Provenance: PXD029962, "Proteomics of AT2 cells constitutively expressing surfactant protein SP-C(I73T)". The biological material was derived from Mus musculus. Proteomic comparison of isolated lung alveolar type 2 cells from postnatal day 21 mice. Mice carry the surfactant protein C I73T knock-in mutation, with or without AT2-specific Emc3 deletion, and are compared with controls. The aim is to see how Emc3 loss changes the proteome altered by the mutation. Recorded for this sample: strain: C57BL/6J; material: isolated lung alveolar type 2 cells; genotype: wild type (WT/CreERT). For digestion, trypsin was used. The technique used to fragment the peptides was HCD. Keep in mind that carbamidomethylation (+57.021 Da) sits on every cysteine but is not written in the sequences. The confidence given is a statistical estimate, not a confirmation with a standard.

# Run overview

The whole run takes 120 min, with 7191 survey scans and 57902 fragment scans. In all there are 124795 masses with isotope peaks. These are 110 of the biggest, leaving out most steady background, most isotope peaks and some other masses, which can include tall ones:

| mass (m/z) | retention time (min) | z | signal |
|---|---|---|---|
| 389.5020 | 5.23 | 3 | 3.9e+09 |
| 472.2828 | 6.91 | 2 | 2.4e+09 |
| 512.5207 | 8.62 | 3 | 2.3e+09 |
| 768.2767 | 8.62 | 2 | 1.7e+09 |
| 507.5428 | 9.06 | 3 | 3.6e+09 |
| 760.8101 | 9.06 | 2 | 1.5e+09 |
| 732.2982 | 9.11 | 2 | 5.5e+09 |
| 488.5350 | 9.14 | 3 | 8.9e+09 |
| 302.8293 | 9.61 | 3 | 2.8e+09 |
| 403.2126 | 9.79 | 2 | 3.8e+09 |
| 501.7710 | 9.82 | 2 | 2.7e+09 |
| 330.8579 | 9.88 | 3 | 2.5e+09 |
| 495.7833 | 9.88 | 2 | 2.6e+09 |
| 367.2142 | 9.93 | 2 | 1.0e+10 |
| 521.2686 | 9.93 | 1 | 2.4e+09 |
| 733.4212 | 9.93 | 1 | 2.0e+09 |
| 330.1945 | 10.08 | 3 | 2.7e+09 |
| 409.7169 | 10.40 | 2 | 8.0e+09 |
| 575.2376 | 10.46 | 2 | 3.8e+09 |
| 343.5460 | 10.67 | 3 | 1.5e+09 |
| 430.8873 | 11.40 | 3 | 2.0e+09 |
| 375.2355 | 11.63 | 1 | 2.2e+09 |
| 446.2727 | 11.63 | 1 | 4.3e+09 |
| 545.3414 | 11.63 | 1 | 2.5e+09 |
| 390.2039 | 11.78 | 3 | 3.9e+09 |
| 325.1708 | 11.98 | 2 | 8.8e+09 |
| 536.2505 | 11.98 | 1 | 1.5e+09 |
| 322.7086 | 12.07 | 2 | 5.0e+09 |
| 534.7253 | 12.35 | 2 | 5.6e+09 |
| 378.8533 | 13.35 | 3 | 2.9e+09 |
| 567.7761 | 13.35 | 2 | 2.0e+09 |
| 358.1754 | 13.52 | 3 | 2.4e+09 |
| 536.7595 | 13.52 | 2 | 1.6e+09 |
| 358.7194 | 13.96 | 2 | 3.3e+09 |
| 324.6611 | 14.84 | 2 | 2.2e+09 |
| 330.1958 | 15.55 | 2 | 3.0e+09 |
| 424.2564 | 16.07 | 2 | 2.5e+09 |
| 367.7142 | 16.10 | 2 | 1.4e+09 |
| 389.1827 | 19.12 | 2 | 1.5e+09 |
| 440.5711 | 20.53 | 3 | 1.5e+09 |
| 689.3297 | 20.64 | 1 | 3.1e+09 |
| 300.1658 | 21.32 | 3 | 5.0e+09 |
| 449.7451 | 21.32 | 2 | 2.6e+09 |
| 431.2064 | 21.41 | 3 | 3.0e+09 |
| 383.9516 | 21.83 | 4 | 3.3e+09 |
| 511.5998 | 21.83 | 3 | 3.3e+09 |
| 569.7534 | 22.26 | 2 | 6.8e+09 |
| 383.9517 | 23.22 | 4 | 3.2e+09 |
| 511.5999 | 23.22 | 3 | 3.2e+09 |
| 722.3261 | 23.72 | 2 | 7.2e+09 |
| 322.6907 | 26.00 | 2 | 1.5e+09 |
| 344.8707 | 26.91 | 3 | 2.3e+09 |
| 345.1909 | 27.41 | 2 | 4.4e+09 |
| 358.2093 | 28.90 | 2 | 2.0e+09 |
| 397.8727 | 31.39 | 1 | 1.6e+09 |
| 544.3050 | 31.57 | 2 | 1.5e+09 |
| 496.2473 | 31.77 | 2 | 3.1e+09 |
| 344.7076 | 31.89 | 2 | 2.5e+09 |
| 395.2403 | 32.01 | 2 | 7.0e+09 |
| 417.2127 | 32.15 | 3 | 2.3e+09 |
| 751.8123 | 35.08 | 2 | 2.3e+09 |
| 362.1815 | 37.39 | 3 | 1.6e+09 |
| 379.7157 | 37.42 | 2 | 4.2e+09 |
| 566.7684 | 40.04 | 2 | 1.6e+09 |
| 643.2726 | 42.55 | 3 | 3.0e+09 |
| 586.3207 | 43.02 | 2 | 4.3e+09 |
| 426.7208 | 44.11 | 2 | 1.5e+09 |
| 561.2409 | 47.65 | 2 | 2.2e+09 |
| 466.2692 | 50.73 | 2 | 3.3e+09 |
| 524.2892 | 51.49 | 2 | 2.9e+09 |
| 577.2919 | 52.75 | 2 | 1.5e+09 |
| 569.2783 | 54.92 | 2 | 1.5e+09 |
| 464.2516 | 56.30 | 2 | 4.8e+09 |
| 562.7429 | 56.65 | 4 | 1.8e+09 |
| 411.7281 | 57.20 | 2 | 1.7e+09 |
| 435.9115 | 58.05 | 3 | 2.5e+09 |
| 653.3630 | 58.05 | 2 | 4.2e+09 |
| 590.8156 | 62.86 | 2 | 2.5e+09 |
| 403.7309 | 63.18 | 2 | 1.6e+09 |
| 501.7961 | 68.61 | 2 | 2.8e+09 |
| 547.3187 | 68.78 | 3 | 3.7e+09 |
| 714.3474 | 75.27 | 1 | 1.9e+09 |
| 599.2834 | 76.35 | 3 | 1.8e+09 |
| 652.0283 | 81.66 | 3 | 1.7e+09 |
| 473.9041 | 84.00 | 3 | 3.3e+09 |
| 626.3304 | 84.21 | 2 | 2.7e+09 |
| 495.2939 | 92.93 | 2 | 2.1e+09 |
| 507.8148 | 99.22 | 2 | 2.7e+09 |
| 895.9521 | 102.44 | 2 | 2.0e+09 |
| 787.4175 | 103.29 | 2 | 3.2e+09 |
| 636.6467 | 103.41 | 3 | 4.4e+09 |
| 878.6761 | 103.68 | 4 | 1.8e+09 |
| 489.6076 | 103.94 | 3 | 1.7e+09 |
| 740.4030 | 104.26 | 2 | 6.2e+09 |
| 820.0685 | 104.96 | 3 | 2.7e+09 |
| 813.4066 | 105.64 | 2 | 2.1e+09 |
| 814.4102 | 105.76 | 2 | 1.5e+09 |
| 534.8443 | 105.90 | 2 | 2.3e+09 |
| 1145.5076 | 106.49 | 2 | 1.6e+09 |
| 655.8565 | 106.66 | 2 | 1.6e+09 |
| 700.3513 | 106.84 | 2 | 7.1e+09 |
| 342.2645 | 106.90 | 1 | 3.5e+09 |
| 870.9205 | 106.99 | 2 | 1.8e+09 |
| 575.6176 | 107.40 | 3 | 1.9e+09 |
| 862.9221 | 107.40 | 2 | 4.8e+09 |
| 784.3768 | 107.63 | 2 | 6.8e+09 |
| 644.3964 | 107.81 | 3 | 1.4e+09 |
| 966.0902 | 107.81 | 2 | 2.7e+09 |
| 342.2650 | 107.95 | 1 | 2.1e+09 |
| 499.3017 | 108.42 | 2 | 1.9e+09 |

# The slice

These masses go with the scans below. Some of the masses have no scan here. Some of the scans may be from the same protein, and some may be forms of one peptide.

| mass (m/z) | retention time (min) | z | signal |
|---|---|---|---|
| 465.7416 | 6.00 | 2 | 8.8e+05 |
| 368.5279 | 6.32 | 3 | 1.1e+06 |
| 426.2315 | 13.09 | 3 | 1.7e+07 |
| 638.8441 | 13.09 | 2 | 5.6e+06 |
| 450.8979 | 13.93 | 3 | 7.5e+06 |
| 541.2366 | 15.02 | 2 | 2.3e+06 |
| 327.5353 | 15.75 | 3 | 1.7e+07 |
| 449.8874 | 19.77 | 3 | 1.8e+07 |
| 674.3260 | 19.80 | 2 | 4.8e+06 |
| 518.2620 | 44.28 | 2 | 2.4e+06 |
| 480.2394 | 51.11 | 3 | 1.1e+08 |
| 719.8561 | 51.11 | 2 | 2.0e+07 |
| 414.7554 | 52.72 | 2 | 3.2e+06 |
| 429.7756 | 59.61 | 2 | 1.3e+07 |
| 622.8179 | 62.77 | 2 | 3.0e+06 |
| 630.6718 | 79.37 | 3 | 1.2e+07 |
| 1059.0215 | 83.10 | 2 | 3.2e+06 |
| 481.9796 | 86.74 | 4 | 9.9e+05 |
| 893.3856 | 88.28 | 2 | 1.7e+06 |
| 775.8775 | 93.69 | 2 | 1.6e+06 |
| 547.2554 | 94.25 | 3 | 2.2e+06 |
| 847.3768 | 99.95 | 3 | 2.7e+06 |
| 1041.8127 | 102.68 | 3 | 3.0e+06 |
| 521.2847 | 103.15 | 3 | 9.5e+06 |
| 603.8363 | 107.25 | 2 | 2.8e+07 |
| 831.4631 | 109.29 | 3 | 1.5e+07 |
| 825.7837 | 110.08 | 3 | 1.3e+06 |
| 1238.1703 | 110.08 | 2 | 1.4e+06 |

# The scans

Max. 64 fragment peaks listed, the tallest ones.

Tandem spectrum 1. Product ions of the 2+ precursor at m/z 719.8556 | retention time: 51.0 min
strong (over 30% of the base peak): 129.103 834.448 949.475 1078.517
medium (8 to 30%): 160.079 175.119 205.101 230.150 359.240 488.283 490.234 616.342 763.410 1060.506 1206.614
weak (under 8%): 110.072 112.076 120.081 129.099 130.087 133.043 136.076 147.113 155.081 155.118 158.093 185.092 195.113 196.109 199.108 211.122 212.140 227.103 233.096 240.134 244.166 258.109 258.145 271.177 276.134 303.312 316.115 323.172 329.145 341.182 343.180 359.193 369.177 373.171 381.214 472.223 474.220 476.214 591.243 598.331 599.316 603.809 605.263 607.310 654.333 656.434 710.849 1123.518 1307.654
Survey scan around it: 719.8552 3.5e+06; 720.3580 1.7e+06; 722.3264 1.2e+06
Candidate sequences: {"MTKEDAFQEAIR": "99%"}
Source protein: Pulmonary surfactant-associated protein B (Sftpb, P50405)
Ion assignments: [(175.119, "y1"), (359.240, "y3"), (488.283, "y4"), (616.342, "y5"), (763.410, "y6"), (834.448, "y7"), (949.475, "y8"), (1078.517, "y9"), (1206.614, "y10"), (603.809, "y10++"), (1307.654, "y11"), (654.333, "y11++"), (233.096, "b2"), (490.234, "b4"), (605.263, "b5"), (476.214, "b8++"), (158.093, "y1-NH3"), (271.177, "y2-NH3"), (598.331, "y5-H2O"), (599.316, "y5-NH3"), (1060.506, "y9-H2O"), (343.180, "b3-H2O"), (472.223, "b4-H2O"), (205.101, "a2"), (710.849, "parent-H2O++"), (212.140, "int(TK-H2O)"), (230.150, "int(TK)"), (240.134, "int(KE-H2O)"), (258.109, "int(QE)"), (258.145, "int(KE)"), (276.134, "int(FQ)"), (316.115, "int(EDA)"), (329.145, "int(QEA)"), (341.182, "int(TKE-H2O)"), (359.193, "int(TKE)"), (373.171, "int(KED)"), (474.220, "int(TKED)"), (120.081, "immonium F")]

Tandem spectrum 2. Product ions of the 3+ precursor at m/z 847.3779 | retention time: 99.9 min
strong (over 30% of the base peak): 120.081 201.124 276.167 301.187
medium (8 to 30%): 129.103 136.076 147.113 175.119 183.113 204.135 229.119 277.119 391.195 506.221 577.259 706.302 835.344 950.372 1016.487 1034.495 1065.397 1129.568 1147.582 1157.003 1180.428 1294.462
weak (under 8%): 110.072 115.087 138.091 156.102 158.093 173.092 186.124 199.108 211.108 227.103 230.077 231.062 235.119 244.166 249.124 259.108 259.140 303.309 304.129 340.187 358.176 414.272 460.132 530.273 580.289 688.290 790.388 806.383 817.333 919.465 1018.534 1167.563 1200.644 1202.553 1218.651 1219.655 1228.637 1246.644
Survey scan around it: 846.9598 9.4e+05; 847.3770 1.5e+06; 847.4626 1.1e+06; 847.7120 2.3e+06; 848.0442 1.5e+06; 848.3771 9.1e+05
Candidate sequences: {"EVFEFRPELVNDDDEEADDTR": "99%"}
Source protein: Zinc finger CCCH domain-containing protein 15 (Zc3h15, Q3TIV5)
Ion assignments: [(175.119, "y1"), (276.167, "y2"), (391.195, "y3"), (506.221, "y4"), (577.259, "y5"), (706.302, "y6"), (835.344, "y7"), (950.372, "y8"), (1065.397, "y9"), (1180.428, "y10"), (1294.462, "y11"), (229.119, "b2"), (1034.495, "b8"), (1147.582, "b9"), (1246.644, "b10"), (158.093, "y1-NH3"), (259.140, "y2-NH3"), (688.290, "y6-H2O"), (817.333, "y7-H2O"), (211.108, "b2-H2O"), (358.176, "b3-H2O"), (790.388, "b6-H2O"), (1016.487, "b8-H2O"), (1129.568, "b9-H2O"), (1228.637, "b10-H2O"), (201.124, "a2"), (1218.651, "a10"), (199.108, "int(PE-CO)"), (227.103, "int(PE)"), (230.077, "int(ND)"), (231.062, "int(DD)"), (249.124, "int(FE-CO)"), (259.108, "int(FE-H2O)"), (277.119, "int(FE)"), (340.187, "int(PEL)"), (460.132, "int(NDDD)"), (530.273, "int(EFRP)"), (580.289, "int(FEFR)"), (120.081, "immonium F"), (1219.655, "a10 isotope")]

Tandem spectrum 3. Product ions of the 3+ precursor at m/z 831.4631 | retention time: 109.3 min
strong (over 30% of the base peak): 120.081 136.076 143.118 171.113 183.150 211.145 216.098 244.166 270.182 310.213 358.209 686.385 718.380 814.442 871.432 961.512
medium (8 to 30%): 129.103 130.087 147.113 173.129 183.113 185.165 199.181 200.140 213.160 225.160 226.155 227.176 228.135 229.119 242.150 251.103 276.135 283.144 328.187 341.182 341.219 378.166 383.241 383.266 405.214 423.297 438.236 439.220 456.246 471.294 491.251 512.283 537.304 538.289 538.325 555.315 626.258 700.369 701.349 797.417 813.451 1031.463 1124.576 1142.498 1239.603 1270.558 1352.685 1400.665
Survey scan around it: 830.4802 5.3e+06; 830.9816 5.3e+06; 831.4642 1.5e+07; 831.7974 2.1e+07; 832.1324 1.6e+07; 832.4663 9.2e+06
Candidate sequences: {"QVLDVYLPLVIDYFQSQINPK": "90%"}
Source protein: Pulmonary surfactant-associated protein B (Sftpb, P50405)
Ion assignments: [(147.113, "y1"), (244.166, "y2"), (358.209, "y3"), (471.294, "y4"), (686.385, "y6"), (814.442, "y7"), (961.512, "y8"), (1124.576, "y9"), (1239.603, "y10"), (1352.685, "y11"), (228.135, "b2"), (341.219, "b3"), (456.246, "b4"), (555.315, "b5"), (718.380, "b6"), (129.103, "y1-H2O"), (130.087, "y1-NH3"), (226.155, "y2-H2O"), (341.182, "y3-NH3"), (797.417, "y7-NH3"), (438.236, "b4-H2O"), (439.220, "b4-NH3"), (537.304, "b5-H2O"), (538.289, "b5-NH3"), (700.369, "b6-H2O"), (701.349, "b6-NH3"), (813.451, "b7-H2O"), (200.140, "a2"), (183.150, "int(LP-CO)"), (185.165, "int(VL-CO)"), (211.145, "int(LP)"), (213.160, "int(VL)"), (216.098, "int(QS)"), (229.119, "int(LD)"), (242.150, "int(QI)"), (276.135, "int(FQ)"), (310.213, "int(PLV)"), (328.187, "int(VLD)"), (378.166, "int(DVY)"), (423.297, "int(LPLV)"), (491.251, "int(LDVY)"), (538.325, "int(PLVID)"), (120.081, "immonium F"), (136.076, "immonium Y")]
Looks chimeric with: GLVLIAFSQYLQQCPFDEHVK [z=3] - b2 171.113, b3 270.182, y3 383.241, b4 383.266, y4 512.283, y7 871.432, y8 1031.463, y11 1400.665

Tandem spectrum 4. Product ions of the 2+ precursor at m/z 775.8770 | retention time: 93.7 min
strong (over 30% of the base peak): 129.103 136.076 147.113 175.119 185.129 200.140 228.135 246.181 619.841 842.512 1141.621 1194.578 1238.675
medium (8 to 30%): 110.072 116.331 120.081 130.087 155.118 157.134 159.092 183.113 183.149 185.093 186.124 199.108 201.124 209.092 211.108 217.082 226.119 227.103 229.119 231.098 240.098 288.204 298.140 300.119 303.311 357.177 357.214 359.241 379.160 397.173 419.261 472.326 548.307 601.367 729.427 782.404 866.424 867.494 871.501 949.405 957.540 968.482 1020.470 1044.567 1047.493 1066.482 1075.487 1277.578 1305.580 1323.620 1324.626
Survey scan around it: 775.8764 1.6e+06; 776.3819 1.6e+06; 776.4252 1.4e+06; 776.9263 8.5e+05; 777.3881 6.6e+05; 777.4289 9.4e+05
Candidate sequences: none found

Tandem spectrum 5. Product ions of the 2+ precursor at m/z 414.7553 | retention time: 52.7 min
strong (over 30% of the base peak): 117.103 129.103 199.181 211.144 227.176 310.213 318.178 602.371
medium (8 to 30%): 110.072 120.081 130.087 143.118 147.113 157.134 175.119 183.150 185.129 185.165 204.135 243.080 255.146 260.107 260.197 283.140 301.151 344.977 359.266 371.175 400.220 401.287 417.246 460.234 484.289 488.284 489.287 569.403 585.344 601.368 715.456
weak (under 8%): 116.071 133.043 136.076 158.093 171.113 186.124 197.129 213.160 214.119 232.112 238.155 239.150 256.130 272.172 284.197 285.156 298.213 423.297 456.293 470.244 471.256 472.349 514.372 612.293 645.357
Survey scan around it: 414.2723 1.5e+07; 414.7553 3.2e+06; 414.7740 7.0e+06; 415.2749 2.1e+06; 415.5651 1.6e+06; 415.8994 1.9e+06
Candidate sequences: {"VCPLVIK": "90%"}
Source protein: Protein MON2 homolog (Mon2, Q80TL7)
Ion assignments: [(147.113, "y1"), (260.197, "y2"), (359.266, "y3"), (472.349, "y4"), (569.403, "y5"), (260.107, "b2"), (470.244, "b4"), (129.103, "y1-H2O"), (130.087, "y1-NH3"), (232.112, "a2"), (133.043, "immonium C(cam)")]

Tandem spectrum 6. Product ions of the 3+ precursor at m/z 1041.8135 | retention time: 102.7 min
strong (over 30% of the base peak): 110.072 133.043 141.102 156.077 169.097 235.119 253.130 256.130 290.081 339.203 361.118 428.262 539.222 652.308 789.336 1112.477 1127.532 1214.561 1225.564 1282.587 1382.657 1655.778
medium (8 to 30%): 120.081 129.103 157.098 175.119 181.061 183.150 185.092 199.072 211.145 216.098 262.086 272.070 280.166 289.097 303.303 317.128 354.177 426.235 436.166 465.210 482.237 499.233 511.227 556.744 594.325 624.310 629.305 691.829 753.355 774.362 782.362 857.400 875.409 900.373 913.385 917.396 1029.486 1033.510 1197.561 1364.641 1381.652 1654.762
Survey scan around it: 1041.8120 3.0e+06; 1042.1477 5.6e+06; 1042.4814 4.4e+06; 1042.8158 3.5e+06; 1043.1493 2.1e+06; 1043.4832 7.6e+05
Candidate sequences: {"SQDAHITCQALGVCEAPASPLQCFQTPH": "99%"}
Source protein: Pulmonary surfactant-associated protein B (Sftpb, P50405)
Ion assignments: [(156.077, "y1"), (253.130, "y2"), (354.177, "y3"), (482.237, "y4"), (629.305, "y5"), (789.336, "y6"), (917.396, "y7"), (1127.532, "y9"), (1214.561, "y10"), (1382.657, "y12"), (691.829, "y12++"), (216.098, "b2"), (539.222, "b5"), (652.308, "b6"), (753.355, "b7"), (913.385, "b8"), (1112.477, "b10"), (556.744, "b10++"), (1225.564, "b11"), (1282.587, "b12"), (1381.652, "b13"), (235.119, "y2-H2O"), (465.210, "y4-NH3"), (900.373, "y7-NH3"), (199.072, "b2-NH3"), (1364.641, "b13-NH3"), (511.227, "a5"), (624.310, "a6"), (129.103, "int(GV-CO)"), (141.102, "int(AP-CO)"), (157.098, "int(GV)"), (169.097, "int(AP)"), (183.150, "int(PL-CO)"), (185.092, "int(SP)"), (211.145, "int(PL)"), (256.130, "int(PAS)"), (262.086, "int(TC)"), (272.070, "int(CE-H2O)"), (289.097, "int(CQ)"), (290.081, "int(CE)"), (317.128, "int(GVC)"), (339.203, "int(PLQ)"), (361.118, "int(CEA)"), (426.235, "int(SPLQ)"), (436.166, "int(QCF)"), (499.233, "int(PLQC)"), (594.325, "int(PASPLQ)"), (774.362, "int(PLQCFQ)"), (110.072, "immonium H"), (120.081, "immonium F"), (133.043, "immonium C(cam)")]

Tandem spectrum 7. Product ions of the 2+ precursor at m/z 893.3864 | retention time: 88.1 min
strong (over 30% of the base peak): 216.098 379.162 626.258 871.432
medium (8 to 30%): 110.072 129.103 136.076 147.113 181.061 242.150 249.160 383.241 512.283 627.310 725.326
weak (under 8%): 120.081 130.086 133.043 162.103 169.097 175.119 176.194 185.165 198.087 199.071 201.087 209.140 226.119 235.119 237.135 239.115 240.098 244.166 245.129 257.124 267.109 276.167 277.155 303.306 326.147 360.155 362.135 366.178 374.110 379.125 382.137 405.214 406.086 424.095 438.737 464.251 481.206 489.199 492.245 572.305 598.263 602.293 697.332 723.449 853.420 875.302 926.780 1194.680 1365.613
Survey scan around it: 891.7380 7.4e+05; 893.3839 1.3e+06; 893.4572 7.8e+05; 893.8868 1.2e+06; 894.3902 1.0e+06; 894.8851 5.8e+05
Candidate sequences: not identified

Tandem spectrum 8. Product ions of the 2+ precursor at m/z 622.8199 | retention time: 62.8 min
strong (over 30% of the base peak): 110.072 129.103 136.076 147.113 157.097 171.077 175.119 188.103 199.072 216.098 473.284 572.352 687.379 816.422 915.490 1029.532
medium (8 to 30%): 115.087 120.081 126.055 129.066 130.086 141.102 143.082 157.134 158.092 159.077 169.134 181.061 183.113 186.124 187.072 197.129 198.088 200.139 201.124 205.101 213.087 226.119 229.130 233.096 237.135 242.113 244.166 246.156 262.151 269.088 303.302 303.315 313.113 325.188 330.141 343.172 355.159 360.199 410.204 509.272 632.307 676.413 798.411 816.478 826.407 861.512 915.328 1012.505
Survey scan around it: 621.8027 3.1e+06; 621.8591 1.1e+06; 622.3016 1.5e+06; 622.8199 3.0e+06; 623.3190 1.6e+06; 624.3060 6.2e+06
Candidate sequences: {"NTNVEDVLNAR": "99%"}
Source protein: Coiled-coil domain-containing protein 43 (Ccdc43, Q9CR29)
Ion assignments: [(175.119, "y1"), (246.156, "y2"), (360.199, "y3"), (473.284, "y4"), (572.352, "y5"), (687.379, "y6"), (816.422, "y7"), (915.490, "y8"), (1029.532, "y9"), (216.098, "b2"), (330.141, "b3"), (158.092, "y1-NH3"), (229.130, "y2-NH3"), (343.172, "y3-NH3"), (798.411, "y7-H2O"), (1012.505, "y9-NH3"), (198.088, "b2-H2O"), (199.072, "b2-NH3"), (313.113, "b3-NH3"), (188.103, "a2")]

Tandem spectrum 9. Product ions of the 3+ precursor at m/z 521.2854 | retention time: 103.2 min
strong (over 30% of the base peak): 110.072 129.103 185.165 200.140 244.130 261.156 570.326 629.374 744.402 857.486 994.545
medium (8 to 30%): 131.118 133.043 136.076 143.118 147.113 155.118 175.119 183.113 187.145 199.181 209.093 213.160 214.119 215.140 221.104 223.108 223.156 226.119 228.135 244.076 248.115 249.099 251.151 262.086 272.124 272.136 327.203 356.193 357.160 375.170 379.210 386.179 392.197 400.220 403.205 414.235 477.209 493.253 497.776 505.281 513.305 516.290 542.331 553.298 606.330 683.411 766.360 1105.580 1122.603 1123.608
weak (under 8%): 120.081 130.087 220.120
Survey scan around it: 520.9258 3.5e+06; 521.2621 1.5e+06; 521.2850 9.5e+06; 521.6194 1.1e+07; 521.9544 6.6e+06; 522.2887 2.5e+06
Candidate sequences: {"GLKDGVILCTLMNK": "90%"}
Source protein: Calponin-2 (Cnn2, Q08093)
Ion assignments: [(147.113, "y1"), (261.156, "y2"), (392.197, "y3"), (505.281, "y4"), (606.330, "y5"), (766.360, "y6"), (414.235, "b4"), (570.326, "b6"), (683.411, "b7"), (129.103, "y1-H2O"), (130.087, "y1-NH3"), (244.130, "y2-NH3"), (375.170, "y3-NH3"), (744.402, "y13-NH3++"), (553.298, "b6-NH3"), (143.118, "a2"), (542.331, "a6"), (272.124, "int(DGV)"), (400.220, "int(KDGV)"), (133.043, "immonium C(cam)")]

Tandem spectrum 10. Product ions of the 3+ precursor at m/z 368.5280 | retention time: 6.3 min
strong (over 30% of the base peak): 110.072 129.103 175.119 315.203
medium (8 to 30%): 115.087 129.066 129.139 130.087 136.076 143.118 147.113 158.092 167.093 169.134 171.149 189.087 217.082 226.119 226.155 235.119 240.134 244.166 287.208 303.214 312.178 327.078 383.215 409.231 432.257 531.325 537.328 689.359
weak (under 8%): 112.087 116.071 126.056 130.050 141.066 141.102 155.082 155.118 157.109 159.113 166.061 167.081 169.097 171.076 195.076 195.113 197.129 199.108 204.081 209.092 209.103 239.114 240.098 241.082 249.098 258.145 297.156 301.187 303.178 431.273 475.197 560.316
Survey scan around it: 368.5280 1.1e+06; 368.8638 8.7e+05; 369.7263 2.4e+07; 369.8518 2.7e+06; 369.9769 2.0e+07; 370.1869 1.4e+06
Candidate sequences: {"VVSEEEKQR": "55%", "SVDLEEQKR": "35%"}
Source protein: Coiled-coil domain-containing protein 43 (Ccdc43, Q9CR29), if the peptide is right
Ion assignments (first sequence): [(175.119, "y1"), (303.178, "y2"), (431.273, "y3"), (560.316, "y4"), (689.359, "y5"), (157.109, "y1-H2O"), (158.092, "y1-NH3"), (171.149, "a2"), (112.087, "immonium R-NH3")]

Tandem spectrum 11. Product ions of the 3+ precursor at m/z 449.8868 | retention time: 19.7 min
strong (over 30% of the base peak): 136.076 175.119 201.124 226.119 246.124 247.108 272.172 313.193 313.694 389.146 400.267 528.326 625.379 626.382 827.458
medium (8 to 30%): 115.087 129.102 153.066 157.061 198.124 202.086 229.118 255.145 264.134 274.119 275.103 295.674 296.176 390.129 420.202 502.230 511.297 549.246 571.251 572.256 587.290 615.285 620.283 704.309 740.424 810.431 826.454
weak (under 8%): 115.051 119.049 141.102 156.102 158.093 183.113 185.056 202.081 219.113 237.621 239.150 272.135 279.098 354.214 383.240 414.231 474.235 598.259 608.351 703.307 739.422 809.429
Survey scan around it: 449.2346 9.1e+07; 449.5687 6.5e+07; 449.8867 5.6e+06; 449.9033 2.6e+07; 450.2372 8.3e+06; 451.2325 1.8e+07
Candidate sequences: {"NTRNEIAEMNR": "90%"}
Source protein: Keratin, type II cytoskeletal 7 (Krt7, Q9DCV7) (or a close relative)
Ion assignments: [(175.119, "y1"), (420.202, "y3"), (549.246, "y4"), (620.283, "y5"), (615.285, "b5"), (158.093, "y1-NH3"), (272.135, "y2-NH3"), (598.259, "b5-NH3"), (587.290, "a5")]
Looks chimeric with: QYDISNPQKPR [z=3] - y2 272.172, y3 400.267, y4 528.326, y5 625.379, y6 739.422, y7 826.454

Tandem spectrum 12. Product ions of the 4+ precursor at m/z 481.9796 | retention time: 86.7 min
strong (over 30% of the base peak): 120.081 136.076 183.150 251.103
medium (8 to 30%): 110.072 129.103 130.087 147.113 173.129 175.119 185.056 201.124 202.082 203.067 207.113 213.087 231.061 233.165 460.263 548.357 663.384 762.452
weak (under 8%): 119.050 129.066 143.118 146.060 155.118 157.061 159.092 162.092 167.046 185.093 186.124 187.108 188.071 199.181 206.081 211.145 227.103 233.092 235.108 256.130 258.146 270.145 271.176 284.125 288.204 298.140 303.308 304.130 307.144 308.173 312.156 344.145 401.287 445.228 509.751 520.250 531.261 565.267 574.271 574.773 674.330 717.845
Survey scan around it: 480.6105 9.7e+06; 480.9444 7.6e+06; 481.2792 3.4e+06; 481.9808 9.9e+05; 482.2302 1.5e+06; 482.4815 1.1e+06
Candidate sequences: {"DDIFSSLEEEGKDRER": "99%"}
Source protein: Emerin (Emd, O08579)
Ion assignments: [(175.119, "y1"), (460.263, "y3"), (445.228, "y7++"), (509.751, "y8++"), (574.271, "y9++"), (674.330, "y11++"), (717.845, "y12++"), (231.061, "b2"), (344.145, "b3"), (565.267, "y9-H2O++"), (203.067, "a2"), (120.081, "immonium F"), (574.773, "y9++ isotope")]
Looks chimeric with: SNVDFLLR [z=2] - b2 202.082, y2 288.204, y3 401.287, y4 548.357, y5 663.384, y6 762.452

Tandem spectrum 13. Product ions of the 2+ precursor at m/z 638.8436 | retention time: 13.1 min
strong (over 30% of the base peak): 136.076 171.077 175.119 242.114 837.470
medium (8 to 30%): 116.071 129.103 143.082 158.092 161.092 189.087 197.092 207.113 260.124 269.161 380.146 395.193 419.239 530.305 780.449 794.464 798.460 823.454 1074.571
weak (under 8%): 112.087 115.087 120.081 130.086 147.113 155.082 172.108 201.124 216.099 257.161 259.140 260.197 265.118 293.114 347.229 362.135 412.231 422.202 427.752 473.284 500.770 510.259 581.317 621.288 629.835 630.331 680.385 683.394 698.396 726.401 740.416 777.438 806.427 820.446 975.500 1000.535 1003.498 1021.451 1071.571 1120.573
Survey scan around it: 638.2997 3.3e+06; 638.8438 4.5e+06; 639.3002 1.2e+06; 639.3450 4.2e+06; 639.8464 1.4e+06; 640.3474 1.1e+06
Candidate sequences: {"STAYPGR(+14.02)GAQVR": "90%"}
Source protein: Keratin, type II cytoskeletal 7 (Krt7, Q9DCV7) (or a close relative)
Ion assignments: [(175.119, "y1"), (473.284, "y4"), (530.305, "y5"), (427.752, "y8++"), (189.087, "b2"), (260.124, "b3"), (1003.498, "b10"), (158.092, "y1-NH3"), (257.161, "y2-NH3"), (683.394, "y6-NH3"), (740.416, "y7-NH3"), (837.470, "y8-NH3"), (419.239, "y8-NH3++"), (1000.535, "y9-NH3"), (500.770, "y9-NH3++"), (1071.571, "y10-NH3"), (171.077, "b2-H2O"), (242.114, "b3-H2O"), (161.092, "a2"), (975.500, "a10"), (629.835, "parent-H2O++"), (630.331, "parent-NH3++"), (155.082, "int(PG)"), (581.317, "int(PGR(+14.02)GAQ)"), (112.087, "immonium R-NH3"), (136.076, "immonium Y")]

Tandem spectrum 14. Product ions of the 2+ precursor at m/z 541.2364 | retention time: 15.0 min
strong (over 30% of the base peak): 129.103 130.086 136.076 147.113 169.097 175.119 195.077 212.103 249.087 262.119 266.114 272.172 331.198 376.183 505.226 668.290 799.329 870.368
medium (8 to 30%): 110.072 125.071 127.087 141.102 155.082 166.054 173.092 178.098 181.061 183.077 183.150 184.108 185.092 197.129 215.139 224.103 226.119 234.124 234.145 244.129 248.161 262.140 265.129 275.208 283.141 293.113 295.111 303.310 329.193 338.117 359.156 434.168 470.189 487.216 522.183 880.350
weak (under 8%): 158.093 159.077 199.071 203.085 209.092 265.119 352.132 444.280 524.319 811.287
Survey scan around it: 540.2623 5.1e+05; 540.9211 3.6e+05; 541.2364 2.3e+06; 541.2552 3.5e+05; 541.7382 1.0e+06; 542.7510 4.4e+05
Candidate sequences: {"NPAMYENDK": "99%"}
Source protein: Cytochrome b-c1 complex subunit 8 (Uqcrq, Q9CQ69)
Ion assignments: [(147.113, "y1"), (262.140, "y2"), (376.183, "y3"), (505.226, "y4"), (668.290, "y5"), (799.329, "y6"), (870.368, "y7"), (212.103, "b2"), (283.141, "b3"), (129.103, "y1-H2O"), (130.086, "y1-NH3"), (244.129, "y2-H2O"), (359.156, "y3-NH3"), (487.216, "y4-H2O"), (195.077, "b2-NH3"), (265.129, "b3-H2O"), (266.114, "b3-NH3"), (184.108, "a2"), (141.102, "int(PA-CO)"), (169.097, "int(PA)"), (203.085, "int(AM)"), (265.119, "int(YE-CO)"), (293.113, "int(YE)"), (295.111, "int(MY)"), (522.183, "int(YEND)"), (136.076, "immonium Y")]

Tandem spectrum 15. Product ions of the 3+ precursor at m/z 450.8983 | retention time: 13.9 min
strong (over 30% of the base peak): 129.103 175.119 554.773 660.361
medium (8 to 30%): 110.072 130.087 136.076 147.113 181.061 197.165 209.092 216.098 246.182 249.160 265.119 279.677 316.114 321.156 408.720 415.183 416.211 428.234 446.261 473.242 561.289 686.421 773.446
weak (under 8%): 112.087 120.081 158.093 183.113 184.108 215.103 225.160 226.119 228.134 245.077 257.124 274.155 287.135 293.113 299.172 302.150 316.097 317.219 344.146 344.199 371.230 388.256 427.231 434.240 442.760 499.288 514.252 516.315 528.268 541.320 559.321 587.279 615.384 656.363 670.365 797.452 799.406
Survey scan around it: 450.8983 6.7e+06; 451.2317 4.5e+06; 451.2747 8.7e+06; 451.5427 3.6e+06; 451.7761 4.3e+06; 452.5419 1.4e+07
Candidate sequences: {"NKYEEEINRR": "99%"}
Source protein: Keratin, type II cytoskeletal 7 (Krt7, Q9DCV7) (or a close relative)
Ion assignments: [(175.119, "y1"), (279.677, "y4++"), (344.199, "y5++"), (408.720, "y6++"), (473.242, "y7++"), (554.773, "y8++"), (158.093, "y1-NH3"), (428.234, "y3-NH3"), (541.320, "y4-NH3"), (670.365, "y5-NH3"), (799.406, "y6-NH3"), (226.119, "b2-NH3"), (112.087, "immonium R-NH3"), (136.076, "immonium Y")]
Looks chimeric with: KIVDEAVK [z=2] - y1 147.113, y2 246.182, y3 317.219, y4 446.261, y5 561.289, b6 656.363, y6 660.361, y7 773.446

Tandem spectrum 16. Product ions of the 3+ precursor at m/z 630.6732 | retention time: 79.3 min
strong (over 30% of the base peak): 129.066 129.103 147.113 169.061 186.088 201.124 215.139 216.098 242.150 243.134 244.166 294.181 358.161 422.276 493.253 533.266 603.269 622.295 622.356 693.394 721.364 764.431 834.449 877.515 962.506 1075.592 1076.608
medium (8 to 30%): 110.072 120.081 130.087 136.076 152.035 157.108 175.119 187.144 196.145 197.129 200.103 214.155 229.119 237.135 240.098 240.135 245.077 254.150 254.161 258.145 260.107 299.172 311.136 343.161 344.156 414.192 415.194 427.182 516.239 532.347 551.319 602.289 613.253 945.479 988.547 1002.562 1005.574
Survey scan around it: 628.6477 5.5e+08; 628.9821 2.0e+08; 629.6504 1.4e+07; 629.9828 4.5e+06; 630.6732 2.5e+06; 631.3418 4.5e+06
Candidate sequences: {"IEDLSQQAQLAAAEKFK": "99%"}
Source protein: Nascent polypeptide-associated complex subunit alpha, muscle-specific form (Naca, P70670)
Ion assignments: [(147.113, "y1"), (294.181, "y2"), (422.276, "y3"), (551.319, "y4"), (622.356, "y5"), (693.394, "y6"), (764.431, "y7"), (877.515, "y8"), (1005.574, "y9"), (1076.608, "y10"), (243.134, "b2"), (358.161, "b3"), (129.103, "y1-H2O"), (130.087, "y1-NH3"), (988.547, "y9-NH3"), (215.139, "a2"), (343.161, "int(AAAE)"), (344.156, "int(SQQ)"), (415.194, "int(SQQA)"), (120.081, "immonium F")]

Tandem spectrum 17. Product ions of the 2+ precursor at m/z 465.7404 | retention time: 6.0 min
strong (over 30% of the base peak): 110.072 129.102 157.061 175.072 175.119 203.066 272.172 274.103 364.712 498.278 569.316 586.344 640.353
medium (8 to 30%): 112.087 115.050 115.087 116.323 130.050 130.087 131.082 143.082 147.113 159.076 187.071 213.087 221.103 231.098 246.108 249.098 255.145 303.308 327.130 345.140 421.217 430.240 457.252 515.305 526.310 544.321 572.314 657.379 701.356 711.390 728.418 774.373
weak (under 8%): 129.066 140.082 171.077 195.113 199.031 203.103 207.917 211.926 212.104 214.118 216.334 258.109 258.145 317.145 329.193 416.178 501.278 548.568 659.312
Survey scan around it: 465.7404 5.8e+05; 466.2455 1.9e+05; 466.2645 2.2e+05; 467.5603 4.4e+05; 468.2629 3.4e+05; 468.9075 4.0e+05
Candidate sequences: {"SDAAASRPR": "99%"}
Source protein: Large ribosomal subunit protein eL6 (Rpl6, P47911)
Ion assignments: [(175.119, "y1"), (272.172, "y2"), (515.305, "y4"), (586.344, "y5"), (657.379, "y6"), (329.193, "y6++"), (728.418, "y7"), (364.712, "y7++"), (203.066, "b2"), (274.103, "b3"), (345.140, "b4"), (416.178, "b5"), (659.312, "b7"), (255.145, "y2-NH3"), (498.278, "y4-NH3"), (569.316, "y5-NH3"), (640.353, "y6-NH3"), (711.390, "y7-NH3"), (327.130, "b4-H2O"), (175.072, "a2"), (246.108, "a3"), (317.145, "a4"), (115.087, "int(AA-CO)"), (131.082, "int(AS-CO)"), (143.082, "int(AA)"), (159.076, "int(AS)"), (187.071, "int(DA)"), (214.118, "int(AAA)"), (258.109, "int(DAA)"), (112.087, "immonium R-NH3")]

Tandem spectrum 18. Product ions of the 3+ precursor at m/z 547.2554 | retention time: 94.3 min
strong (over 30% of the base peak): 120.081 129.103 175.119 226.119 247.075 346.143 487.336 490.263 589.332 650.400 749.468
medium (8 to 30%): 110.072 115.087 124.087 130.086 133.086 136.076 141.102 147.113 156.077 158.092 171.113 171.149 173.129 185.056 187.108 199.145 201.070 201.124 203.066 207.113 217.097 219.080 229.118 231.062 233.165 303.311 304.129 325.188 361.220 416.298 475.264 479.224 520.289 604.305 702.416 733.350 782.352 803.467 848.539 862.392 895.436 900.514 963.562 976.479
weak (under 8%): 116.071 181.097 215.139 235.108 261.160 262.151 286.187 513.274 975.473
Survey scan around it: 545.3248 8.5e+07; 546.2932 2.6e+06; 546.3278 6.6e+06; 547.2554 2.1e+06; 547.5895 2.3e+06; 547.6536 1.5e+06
Candidate sequences: {"DDIFSSLEEEGKDR": "99%"}
Source protein: Emerin (Emd, O08579)
Ion assignments: [(175.119, "y1"), (475.264, "y4"), (604.305, "y5"), (733.350, "y6"), (862.392, "y7"), (975.473, "y8"), (231.062, "b2"), (158.092, "y1-NH3"), (203.066, "a2"), (120.081, "immonium F"), (976.479, "y8 isotope")]

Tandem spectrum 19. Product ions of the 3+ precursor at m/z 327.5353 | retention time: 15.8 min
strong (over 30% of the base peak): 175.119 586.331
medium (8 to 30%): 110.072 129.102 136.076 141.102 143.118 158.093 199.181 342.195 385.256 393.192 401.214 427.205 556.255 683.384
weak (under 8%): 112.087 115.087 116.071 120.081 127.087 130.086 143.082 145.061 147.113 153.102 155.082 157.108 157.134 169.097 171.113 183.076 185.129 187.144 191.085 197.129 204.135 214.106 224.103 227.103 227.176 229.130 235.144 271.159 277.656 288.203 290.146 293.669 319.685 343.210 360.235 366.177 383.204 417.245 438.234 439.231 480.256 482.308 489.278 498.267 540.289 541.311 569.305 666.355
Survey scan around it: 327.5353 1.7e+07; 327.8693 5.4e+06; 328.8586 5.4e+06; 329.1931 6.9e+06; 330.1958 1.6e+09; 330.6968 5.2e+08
Candidate sequences: {"LLITIHDR": "98%"}
Source protein: Integrin beta-3 (Itgb3, O54890)
Ion assignments: [(175.119, "y1"), (290.146, "y2"), (427.205, "y3"), (214.106, "y3++"), (540.289, "y4"), (227.176, "b2"), (157.108, "y1-H2O"), (158.093, "y1-NH3"), (199.181, "a2"), (366.177, "int(IHD)"), (110.072, "immonium H"), (112.087, "immonium R-NH3")]

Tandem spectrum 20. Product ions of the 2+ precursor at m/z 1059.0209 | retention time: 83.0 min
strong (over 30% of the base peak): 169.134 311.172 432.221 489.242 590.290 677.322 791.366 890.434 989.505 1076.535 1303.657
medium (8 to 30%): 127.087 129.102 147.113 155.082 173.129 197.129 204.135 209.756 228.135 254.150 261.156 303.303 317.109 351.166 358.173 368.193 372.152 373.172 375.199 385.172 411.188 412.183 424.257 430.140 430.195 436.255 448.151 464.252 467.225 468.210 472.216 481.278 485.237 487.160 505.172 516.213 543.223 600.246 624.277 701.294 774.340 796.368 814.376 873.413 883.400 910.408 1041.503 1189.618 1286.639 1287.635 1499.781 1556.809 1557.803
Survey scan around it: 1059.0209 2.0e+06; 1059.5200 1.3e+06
Candidate sequences: {"LSGDGMGPVNISVVNSTGGNGGK": "99%"}
Source protein: Keratin, type II cytoskeletal 7 (Krt7, Q9DCV7) (or a close relative)
Ion assignments: [(147.113, "y1"), (204.135, "y2"), (261.156, "y3"), (375.199, "y4"), (432.221, "y5"), (489.242, "y6"), (590.290, "y7"), (677.322, "y8"), (791.366, "y9"), (890.434, "y10"), (989.505, "y11"), (1076.535, "y12"), (1189.618, "y13"), (1303.657, "y14"), (1499.781, "y16"), (1556.809, "y17"), (373.172, "b4"), (430.195, "b5"), (814.376, "b9"), (1041.503, "b11"), (129.102, "y1-H2O"), (358.173, "y4-NH3"), (472.216, "y6-NH3"), (774.340, "y9-NH3"), (873.413, "y10-NH3"), (1286.639, "y14-NH3"), (412.183, "b5-H2O"), (543.223, "b6-H2O"), (600.246, "b7-H2O"), (796.368, "b9-H2O"), (910.408, "b10-H2O"), (173.129, "a2"), (127.087, "int(GP-CO)"), (155.082, "int(GP)"), (169.134, "int(PV-CO)"), (197.129, "int(PV)"), (228.135, "int(NI)"), (254.150, "int(GPV)"), (311.172, "int(PVN)"), (317.109, "int(SGDG)"), (368.193, "int(GPVN)"), (424.257, "int(PVNI)"), (1287.635, "y14-NH3 isotope"), (1557.803, "y17 isotope")]

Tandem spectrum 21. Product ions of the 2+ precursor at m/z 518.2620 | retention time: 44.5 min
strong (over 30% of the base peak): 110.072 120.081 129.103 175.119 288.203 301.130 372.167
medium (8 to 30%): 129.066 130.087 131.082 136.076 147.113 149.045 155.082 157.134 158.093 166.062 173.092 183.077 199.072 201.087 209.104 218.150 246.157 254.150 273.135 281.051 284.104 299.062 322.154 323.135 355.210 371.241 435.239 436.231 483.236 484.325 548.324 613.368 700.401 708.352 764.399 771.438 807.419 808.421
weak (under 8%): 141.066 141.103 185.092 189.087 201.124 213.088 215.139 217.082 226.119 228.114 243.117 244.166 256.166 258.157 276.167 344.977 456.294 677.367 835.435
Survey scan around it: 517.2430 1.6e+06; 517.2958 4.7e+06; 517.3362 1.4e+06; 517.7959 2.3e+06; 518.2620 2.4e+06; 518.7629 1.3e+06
Candidate sequences: {"EAASELLM(+15.99)R": "99%"}
Source protein: Spectrin beta chain, non-erythrocytic 1 (Sptbn1, Q62261)
Ion assignments: [(175.119, "y1"), (322.154, "y2"), (435.239, "y3"), (548.324, "y4"), (677.367, "y5"), (764.399, "y6"), (835.435, "y7"), (201.087, "b2"), (158.093, "y1-NH3"), (258.157, "y2-CH4SO"), (371.241, "y3-CH4SO"), (484.325, "y4-CH4SO"), (613.368, "y5-CH4SO"), (700.401, "y6-CH4SO"), (771.438, "y7-CH4SO"), (183.077, "b2-H2O"), (173.092, "a2")]

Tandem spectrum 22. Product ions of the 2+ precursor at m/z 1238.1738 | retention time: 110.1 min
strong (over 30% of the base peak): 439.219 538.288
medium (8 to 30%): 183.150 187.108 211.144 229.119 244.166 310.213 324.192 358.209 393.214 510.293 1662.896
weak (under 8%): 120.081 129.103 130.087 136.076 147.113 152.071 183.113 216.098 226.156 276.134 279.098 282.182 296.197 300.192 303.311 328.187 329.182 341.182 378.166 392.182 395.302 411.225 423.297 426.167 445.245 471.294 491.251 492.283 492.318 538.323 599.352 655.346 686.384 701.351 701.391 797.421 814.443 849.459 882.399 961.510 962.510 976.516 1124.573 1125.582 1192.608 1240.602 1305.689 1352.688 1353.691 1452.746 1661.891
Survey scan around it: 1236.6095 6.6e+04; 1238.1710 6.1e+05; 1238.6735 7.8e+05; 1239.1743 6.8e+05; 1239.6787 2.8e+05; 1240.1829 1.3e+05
Compared with scan 3, this peptide measures about 17.03 Da lighter. The peaks in common include that scan's y1, y2, y3, y4, y6, y8, y9 and y11. Shifted by that mass: scan 3's b3 to 324.192, b4 to 439.219, b5 to 538.288, b6 to 701.351.
Candidate sequences: {"(-17.03)-QVLDVYLPLVIDYFQSQINPK": "90%"}
Source protein: Pulmonary surfactant-associated protein B (Sftpb, P50405)
Ion assignments: [(147.113, "y1"), (244.166, "y2"), (358.209, "y3"), (471.294, "y4"), (599.352, "y5"), (686.384, "y6"), (961.510, "y8"), (1124.573, "y9"), (1352.688, "y11"), (324.192, "b3"), (439.219, "b4"), (538.288, "b5"), (701.351, "b6"), (814.443, "b7"), (1661.891, "b14"), (129.103, "y1-H2O"), (130.087, "y1-NH3"), (226.156, "y2-H2O"), (341.182, "y3-NH3"), (183.113, "a2"), (296.197, "a3"), (411.225, "a4"), (510.293, "a5"), (183.150, "int(LP-CO)"), (211.144, "int(LP)"), (216.098, "int(QS)"), (229.119, "int(LD)"), (276.134, "int(FQ)"), (279.098, "int(DY)"), (310.213, "int(PLV)"), (328.187, "int(VLD)"), (329.182, "int(SQI)"), (378.166, "int(DVY)"), (392.182, "int(IDY)"), (423.297, "int(LPLV)"), (426.167, "int(DYF)"), (491.251, "int(LDVY)"), (538.323, "int(PLVID)"), (701.391, "int(PLVIDY)"), (120.081, "immonium F"), (136.076, "immonium Y"), (962.510, "y8 isotope"), (1125.582, "y9 isotope"), (1353.691, "y11 isotope"), (1662.896, "b14 isotope")]

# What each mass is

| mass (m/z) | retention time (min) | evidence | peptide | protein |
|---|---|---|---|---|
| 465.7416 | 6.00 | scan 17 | SDAAASRPR | Rpl6 |
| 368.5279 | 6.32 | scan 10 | VVSEEEKQR (uncertain) | Ccdc43, if the peptide is right |
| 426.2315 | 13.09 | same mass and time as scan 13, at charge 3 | STAYPGR(+14.02)GAQVR | Krt7 (or a close relative) |
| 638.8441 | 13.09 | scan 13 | STAYPGR(+14.02)GAQVR | Krt7 (or a close relative) |
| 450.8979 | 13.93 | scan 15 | NKYEEEINRR | Krt7 (or a close relative) |
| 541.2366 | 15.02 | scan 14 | NPAMYENDK | Uqcrq |
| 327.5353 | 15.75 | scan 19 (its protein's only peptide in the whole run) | LLITIHDR | Itgb3 (rests on one peptide) |
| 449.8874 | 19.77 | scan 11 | NTRNEIAEMNR | Krt7 (or a close relative) |
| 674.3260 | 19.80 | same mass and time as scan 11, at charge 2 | NTRNEIAEMNR | Krt7 (or a close relative) |
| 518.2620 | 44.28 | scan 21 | EAASELLM(+15.99)R | Sptbn1 |
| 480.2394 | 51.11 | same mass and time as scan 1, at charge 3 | MTKEDAFQEAIR | Sftpb |
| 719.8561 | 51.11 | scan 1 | MTKEDAFQEAIR | Sftpb |
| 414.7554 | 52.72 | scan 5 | VCPLVIK | Mon2 |
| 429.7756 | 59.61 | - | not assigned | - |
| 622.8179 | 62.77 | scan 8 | NTNVEDVLNAR | Ccdc43 |
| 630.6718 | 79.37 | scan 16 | IEDLSQQAQLAAAEKFK | Naca |
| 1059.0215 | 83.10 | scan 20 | LSGDGMGPVNISVVNSTGGNGGK | Krt7 (or a close relative) |
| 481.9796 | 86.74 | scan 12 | DDIFSSLEEEGKDRER | Emd |
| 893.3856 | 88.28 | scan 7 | not assigned | - |
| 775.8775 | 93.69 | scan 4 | not assigned | - |
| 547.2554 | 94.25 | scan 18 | DDIFSSLEEEGKDR | Emd |
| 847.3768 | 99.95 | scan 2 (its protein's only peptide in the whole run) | EVFEFRPELVNDDDEEADDTR | Zc3h15 (rests on one peptide) |
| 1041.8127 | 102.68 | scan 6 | SQDAHITCQALGVCEAPASPLQCFQTPH | Sftpb |
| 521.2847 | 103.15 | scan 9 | GLKDGVILCTLMNK | Cnn2 |
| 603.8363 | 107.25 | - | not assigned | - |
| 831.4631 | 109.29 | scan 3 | QVLDVYLPLVIDYFQSQINPK | Sftpb |
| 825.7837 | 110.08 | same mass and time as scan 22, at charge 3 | (-17.03)-QVLDVYLPLVIDYFQSQINPK | Sftpb |
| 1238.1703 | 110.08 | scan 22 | (-17.03)-QVLDVYLPLVIDYFQSQINPK | Sftpb |

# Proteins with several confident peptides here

- Scans 1, 3, 6 and 22: 3 peptides of Pulmonary surfactant-associated protein B (Sftpb, P50405). These scans cover residues 81-92, 113-133 and 349-376 of its 377 residues.
- Scans 11, 13, 15 and 20: 4 peptides of Keratin, type II cytoskeletal 7 (Krt7, Q9DCV7). These scans cover residues 9-20, 172-181, 297-307 and 397-419 of its 457 residues.
- Scans 12 and 18: 2 peptides of Emerin (Emd, O08579). These scans cover residues 137-152 of its 259 residues.